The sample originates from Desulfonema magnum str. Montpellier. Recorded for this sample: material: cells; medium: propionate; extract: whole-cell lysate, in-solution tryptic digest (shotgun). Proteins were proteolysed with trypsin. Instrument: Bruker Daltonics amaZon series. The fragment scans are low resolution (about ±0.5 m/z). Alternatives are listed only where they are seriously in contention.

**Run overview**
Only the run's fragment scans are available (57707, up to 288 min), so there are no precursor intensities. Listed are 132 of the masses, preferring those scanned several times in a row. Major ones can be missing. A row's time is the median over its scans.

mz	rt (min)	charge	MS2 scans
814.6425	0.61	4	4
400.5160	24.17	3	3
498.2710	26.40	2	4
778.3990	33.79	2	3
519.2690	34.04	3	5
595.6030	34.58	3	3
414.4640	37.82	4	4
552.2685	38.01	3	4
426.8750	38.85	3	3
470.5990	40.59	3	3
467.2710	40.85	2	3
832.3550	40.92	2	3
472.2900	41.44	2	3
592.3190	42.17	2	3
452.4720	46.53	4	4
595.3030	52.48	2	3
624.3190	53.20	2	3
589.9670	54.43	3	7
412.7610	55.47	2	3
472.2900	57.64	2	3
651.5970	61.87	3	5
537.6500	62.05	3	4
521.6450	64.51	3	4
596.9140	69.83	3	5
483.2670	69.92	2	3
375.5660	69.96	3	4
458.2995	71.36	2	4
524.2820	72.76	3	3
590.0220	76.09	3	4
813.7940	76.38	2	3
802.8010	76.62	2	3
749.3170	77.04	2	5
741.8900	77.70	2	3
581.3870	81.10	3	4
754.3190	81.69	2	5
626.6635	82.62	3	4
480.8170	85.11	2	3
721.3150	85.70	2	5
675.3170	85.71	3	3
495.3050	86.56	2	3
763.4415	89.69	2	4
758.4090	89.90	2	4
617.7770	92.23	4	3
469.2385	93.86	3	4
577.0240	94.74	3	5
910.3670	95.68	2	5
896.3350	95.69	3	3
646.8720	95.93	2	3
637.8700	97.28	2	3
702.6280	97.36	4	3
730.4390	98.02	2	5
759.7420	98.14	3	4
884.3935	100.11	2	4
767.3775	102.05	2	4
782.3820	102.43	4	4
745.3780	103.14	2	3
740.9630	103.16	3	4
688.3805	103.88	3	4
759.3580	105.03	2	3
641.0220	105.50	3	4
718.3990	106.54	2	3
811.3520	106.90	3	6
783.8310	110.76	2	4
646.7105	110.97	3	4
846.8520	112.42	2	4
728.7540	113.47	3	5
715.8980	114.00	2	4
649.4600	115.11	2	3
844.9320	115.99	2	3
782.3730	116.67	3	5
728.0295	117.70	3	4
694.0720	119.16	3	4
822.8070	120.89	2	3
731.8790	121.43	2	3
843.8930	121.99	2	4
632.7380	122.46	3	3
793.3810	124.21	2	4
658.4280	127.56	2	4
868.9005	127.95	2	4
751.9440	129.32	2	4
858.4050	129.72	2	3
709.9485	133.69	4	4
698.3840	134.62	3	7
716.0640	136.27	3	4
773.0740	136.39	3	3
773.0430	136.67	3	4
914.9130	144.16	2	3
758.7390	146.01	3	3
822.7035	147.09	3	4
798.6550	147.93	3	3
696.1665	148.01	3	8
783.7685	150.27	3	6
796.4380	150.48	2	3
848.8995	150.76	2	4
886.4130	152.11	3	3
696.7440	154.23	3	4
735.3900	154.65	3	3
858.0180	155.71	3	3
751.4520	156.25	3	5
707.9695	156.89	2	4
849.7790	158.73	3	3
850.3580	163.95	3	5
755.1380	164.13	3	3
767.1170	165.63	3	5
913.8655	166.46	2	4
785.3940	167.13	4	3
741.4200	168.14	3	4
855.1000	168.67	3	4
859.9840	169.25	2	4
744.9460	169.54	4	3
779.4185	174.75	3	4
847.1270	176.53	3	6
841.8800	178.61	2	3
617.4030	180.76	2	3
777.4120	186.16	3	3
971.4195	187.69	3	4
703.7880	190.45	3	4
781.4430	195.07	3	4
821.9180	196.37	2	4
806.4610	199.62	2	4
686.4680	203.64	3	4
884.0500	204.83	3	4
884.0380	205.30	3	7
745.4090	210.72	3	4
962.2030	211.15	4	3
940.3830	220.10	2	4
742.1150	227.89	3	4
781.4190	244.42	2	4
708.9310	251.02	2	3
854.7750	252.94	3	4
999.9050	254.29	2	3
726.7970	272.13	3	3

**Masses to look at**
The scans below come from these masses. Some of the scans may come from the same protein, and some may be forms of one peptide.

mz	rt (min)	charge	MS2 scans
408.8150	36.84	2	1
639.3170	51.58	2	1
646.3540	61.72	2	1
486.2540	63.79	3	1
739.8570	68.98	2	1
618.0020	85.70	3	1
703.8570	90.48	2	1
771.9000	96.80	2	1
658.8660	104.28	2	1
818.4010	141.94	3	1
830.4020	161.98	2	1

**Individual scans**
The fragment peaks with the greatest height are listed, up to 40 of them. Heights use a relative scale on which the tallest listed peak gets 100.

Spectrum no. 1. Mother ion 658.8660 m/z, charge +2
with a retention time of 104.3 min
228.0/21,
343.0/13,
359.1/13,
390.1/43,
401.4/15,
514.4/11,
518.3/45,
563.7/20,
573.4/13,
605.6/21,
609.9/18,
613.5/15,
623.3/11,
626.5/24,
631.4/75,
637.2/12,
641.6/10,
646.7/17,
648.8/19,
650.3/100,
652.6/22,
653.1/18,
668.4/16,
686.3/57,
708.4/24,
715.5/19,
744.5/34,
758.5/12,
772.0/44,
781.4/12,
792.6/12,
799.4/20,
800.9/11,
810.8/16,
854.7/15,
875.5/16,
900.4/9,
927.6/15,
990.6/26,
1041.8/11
Proposed sequence: INVDMIIQNTR (prob. 99%)
Protein: Aspartokinase (lysC, A0A975GLU2)
Explained peaks:
mz,ion
390.1,y3+
518.3,y4+
631.4,y5+
744.5,y6+
875.5,y7+
990.6,y8+
228.0,b2+
573.4,b5+
686.3,b6+
799.4,b7+
927.6,b8+
668.4,b6-H2O+
781.4,b7-H2O+
650.3,precursor-H2O++

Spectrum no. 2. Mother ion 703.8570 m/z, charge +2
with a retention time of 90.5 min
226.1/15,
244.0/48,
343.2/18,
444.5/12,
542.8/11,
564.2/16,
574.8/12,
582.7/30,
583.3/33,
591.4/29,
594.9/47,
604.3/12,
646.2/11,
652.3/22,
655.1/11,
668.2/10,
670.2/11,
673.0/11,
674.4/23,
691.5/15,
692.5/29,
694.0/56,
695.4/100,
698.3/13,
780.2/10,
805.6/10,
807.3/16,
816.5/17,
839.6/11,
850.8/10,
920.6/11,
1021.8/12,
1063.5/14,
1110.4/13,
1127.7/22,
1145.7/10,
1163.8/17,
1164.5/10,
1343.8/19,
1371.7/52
Proposed sequence: AEGQTDLTFTVPK (prob. 99%)
Protein: Aspartokinase (lysC, A0A975GLU2)
Explained peaks:
mz,ion
244.0,y2+
343.2,y3+
444.5,y4+
591.4,y5+
692.5,y6+
805.6,y7+
920.6,y8+
1021.8,y9+
604.3,y11++
816.5,b8+
1163.8,b11+
674.4,y6-H2O+
594.9,y11-H2O++
698.3,b7-NH3+
1145.7,b11-H2O+

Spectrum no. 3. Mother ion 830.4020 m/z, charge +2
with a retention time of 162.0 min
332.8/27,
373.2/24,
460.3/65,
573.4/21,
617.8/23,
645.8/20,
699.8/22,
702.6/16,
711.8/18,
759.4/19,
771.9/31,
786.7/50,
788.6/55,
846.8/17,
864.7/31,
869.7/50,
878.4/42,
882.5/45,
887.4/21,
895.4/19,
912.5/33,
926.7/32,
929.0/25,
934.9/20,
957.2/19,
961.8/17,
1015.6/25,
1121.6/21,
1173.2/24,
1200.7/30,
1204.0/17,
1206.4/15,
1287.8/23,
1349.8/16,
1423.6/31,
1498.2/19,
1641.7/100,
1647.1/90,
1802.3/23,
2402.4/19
Proposed sequence: NVMLDWLSAGLSPEK (prob. 90%)
Protein: Tryptophan--tRNA ligase (trpS, A0A975BRV1)
Explained peaks:
mz,ion
373.2,y3+
460.3,y4+
788.6,y8+
759.4,b6+
1200.7,b11+
1287.8,b12+
573.4,y5+ or b5+

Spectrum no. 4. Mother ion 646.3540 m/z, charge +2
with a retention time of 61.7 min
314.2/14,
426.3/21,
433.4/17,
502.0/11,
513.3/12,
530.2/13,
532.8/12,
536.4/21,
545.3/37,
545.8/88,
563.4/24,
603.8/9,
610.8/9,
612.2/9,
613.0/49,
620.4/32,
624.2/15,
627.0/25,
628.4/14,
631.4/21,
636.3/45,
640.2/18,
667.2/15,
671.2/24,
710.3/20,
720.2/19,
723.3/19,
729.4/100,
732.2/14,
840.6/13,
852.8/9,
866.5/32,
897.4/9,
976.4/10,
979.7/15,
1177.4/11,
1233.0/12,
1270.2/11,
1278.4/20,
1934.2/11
Proposed sequence: ALQIHGGYGFTK (prob. 98%)
Protein: Cyclohex-1-ene-1-carbonyl-CoA dehydrogenase (bcd, A0A975BPD5)
Explained peaks:
mz,ion
729.4,y7+
866.5,y8+
979.7,y9+
610.8,y11++
426.3,b4+
563.4,b5+
620.4,b6+
840.6,b8+
897.4,b9+
545.3,b5-H2O+ or y10-H2O++

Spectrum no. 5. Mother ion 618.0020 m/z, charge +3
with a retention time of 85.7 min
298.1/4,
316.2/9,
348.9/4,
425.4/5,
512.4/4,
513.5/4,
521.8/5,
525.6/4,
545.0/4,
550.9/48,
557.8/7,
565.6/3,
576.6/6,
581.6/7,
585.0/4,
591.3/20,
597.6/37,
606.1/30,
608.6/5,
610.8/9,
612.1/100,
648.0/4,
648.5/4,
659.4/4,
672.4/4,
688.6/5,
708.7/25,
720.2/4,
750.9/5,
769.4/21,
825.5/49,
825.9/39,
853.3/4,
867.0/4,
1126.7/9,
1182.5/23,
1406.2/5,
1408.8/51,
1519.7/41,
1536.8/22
Proposed sequence: TTIQNIADGGANAIVEHK (prob. 90%)
Protein: 2-amino-3,7-dideoxy-D-threo-hept-6-ulosonate synthase (aroA2, A0A975GNG0)
Explained peaks:
mz,ion
512.4,y4+
348.9,y6++
591.3,y12++
648.0,y13++
1408.8,y14+
1536.8,y15+
825.5,y16++
550.9,y16+++
316.2,b3+
521.8,b11++
1519.7,y15-NH3+
867.0,y17-H2O++
298.1,b3-H2O+
606.1,b13-NH3++
612.1,precursor-H2O+++

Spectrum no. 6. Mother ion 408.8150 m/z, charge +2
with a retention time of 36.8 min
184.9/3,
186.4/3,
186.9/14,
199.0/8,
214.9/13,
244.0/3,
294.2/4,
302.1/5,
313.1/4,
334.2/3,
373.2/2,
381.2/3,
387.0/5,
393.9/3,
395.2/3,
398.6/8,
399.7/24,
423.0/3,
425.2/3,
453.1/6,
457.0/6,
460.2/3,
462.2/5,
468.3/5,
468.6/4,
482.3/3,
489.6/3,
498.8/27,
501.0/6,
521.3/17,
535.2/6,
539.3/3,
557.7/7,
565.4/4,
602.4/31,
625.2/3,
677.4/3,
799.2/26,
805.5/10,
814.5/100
Proposed sequence: none found

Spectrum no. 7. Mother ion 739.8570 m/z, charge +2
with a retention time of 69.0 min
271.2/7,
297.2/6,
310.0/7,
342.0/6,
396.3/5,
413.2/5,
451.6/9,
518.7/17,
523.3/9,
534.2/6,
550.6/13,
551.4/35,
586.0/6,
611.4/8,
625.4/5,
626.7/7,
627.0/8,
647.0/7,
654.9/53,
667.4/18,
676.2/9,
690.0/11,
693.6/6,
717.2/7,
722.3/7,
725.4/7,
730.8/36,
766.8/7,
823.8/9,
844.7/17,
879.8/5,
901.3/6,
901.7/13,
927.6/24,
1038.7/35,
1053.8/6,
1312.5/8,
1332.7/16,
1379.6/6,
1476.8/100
Proposed sequence: VAGGGVHFSDEIYK (prob. 99%)
Protein: Serine protein kinase (prkA, A0A975GNY4)
Explained peaks:
mz,ion
667.4,y5+
901.7,y7+
451.6,y7++
1038.7,y8+
626.7,y11++
654.9,y12++
1379.6,y13+
725.4,b8+
927.6,b10+
1332.7,b13+
413.2,a6+
550.6,a7+
730.8,precursor-H2O++

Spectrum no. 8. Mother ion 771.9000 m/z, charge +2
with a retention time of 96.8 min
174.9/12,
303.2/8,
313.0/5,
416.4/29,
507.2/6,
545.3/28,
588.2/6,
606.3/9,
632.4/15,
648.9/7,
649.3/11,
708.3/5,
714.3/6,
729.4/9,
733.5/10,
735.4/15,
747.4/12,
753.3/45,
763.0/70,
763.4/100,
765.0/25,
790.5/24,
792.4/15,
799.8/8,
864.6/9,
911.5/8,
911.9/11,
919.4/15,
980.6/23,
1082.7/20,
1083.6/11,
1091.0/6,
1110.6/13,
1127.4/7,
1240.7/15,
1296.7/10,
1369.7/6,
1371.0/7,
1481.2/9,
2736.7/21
Proposed sequence: VFTIYEGTSEIQR (prob. 99%)
Protein: Cyclohex-1-ene-1-carbonyl-CoA dehydrogenase (bcd, A0A975BPD5)
Explained peaks:
mz,ion
303.2,y2+
416.4,y3+
545.3,y4+
632.4,y5+
733.5,y6+
790.5,y7+
919.4,y8+
1082.7,y9+
1296.7,y11+
648.9,y11++
753.3,b6+
911.5,b8+
1127.4,b10+
1240.7,b11+
606.3,b5-H2O+
735.4,b6-H2O+
792.4,b7-H2O+
980.6,b9-H2O+
1110.6,b10-NH3+
174.9,y1+ or b3++
763.0,precursor-H2O++
1083.6,y9+ M+1

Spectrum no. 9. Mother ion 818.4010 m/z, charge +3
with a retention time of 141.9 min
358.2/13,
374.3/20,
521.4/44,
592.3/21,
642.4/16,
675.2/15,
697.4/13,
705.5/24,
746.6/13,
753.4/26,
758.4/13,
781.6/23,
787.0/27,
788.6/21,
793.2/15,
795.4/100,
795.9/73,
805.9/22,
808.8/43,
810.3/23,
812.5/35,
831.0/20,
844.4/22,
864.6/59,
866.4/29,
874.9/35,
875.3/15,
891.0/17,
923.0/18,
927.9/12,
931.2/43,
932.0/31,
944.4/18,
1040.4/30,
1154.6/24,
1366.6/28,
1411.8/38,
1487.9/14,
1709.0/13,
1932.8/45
Proposed sequence: SNEHLLVAPPDTC(cam)SQVLAFLNK (prob. 90%)
Protein: Inositol monophosphatase family (dnm_052160, A0A975BP76)
Explained peaks:
mz,ion
374.3,y3+
521.4,y4+
592.3,y5+
705.5,y6+
795.4,y14++
831.0,y15++
793.2,b7+
864.6,b8+
874.9,b16++
931.2,b17++
1932.8,b18+
1040.4,b19++
927.9,y17-H2O++
944.4,b9-NH3+
866.4,b16-NH3++ or b16-H2O++
812.5,precursor-H2O+++

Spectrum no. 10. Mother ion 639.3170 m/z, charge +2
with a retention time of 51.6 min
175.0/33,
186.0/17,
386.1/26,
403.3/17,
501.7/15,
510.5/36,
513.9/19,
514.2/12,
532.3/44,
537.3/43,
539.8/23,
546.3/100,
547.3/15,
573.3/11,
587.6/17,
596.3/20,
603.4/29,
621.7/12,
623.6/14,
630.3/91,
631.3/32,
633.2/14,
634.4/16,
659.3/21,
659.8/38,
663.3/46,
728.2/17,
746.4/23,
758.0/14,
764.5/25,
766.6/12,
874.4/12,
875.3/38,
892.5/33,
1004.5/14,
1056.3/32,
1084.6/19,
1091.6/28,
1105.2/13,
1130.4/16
Proposed sequence: SVAQQTMEEVR (prob. 99%)
Protein: Tryptophan--tRNA ligase (trpS, A0A975BRV1)
Explained peaks:
mz,ion
175.0,y1+
403.3,y3+
532.3,y4+
663.3,y5+
764.5,y6+
892.5,y7+
1091.6,y9+
546.3,y9++
386.1,b4+
514.2,b5+
746.4,b7+
875.3,b8+
1004.5,b9+
874.4,y7-H2O+
728.2,b7-H2O+
630.3,precursor-H2O++

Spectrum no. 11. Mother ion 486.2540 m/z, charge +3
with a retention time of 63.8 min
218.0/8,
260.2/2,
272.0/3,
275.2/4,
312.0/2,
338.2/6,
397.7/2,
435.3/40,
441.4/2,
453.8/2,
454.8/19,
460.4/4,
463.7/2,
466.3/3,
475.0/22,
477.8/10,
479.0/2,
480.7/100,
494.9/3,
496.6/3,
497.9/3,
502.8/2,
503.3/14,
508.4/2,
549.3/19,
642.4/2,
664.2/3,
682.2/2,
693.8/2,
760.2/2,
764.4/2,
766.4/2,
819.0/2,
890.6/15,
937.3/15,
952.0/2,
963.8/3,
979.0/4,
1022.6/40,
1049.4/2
Proposed sequence: LLHITDTNNPYR (prob. 90%)
Protein: Serine protein kinase (prkA, A0A975GNY4)
Explained peaks:
mz,ion
338.2,y2+
435.3,y3+
549.3,y4+
275.2,y4++
764.4,y6+
397.7,b7++
454.8,b8++
1022.6,b9+
890.6,b8-H2O+
502.8,b9-H2O++
480.7,precursor-H2O+++

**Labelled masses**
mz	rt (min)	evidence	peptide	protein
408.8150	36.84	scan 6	not assigned	-
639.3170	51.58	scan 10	SVAQQTMEEVR	trpS
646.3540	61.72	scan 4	ALQIHGGYGFTK	bcd
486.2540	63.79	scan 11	LLHITDTNNPYR	prkA
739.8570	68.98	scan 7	VAGGGVHFSDEIYK	prkA
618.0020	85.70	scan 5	TTIQNIADGGANAIVEHK	aroA2
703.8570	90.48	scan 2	AEGQTDLTFTVPK	lysC
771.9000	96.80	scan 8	VFTIYEGTSEIQR	bcd
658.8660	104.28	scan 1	INVDMIIQNTR	lysC
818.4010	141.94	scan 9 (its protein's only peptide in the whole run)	SNEHLLVAPPDTC(cam)SQVLAFLNK	Inositol monophosphatase family (A0A975BP76) (rests on one peptide)
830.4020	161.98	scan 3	NVMLDWLSAGLSPEK	trpS

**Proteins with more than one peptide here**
- Scans 1 and 2: 2 peptides of Aspartokinase (lysC, A0A975GLU2). These scans cover residues 288-311 of its 406 residues.
- Scans 3 and 10: 2 peptides of Tryptophan--tRNA ligase (trpS, A0A975BRV1). These scans cover residues 64-78 and 313-323 of its 328 residues.
- Scans 4 and 8: 2 peptides of Cyclohex-1-ene-1-carbonyl-CoA dehydrogenase (bcd, A0A975BPD5). These scans cover residues 337-348 and 361-373 of its 387 residues.
- Scans 7 and 11: 2 peptides of Serine protein kinase (prkA, A0A975GNY4). These scans cover residues 255-266 and 277-290 of its 686 residues.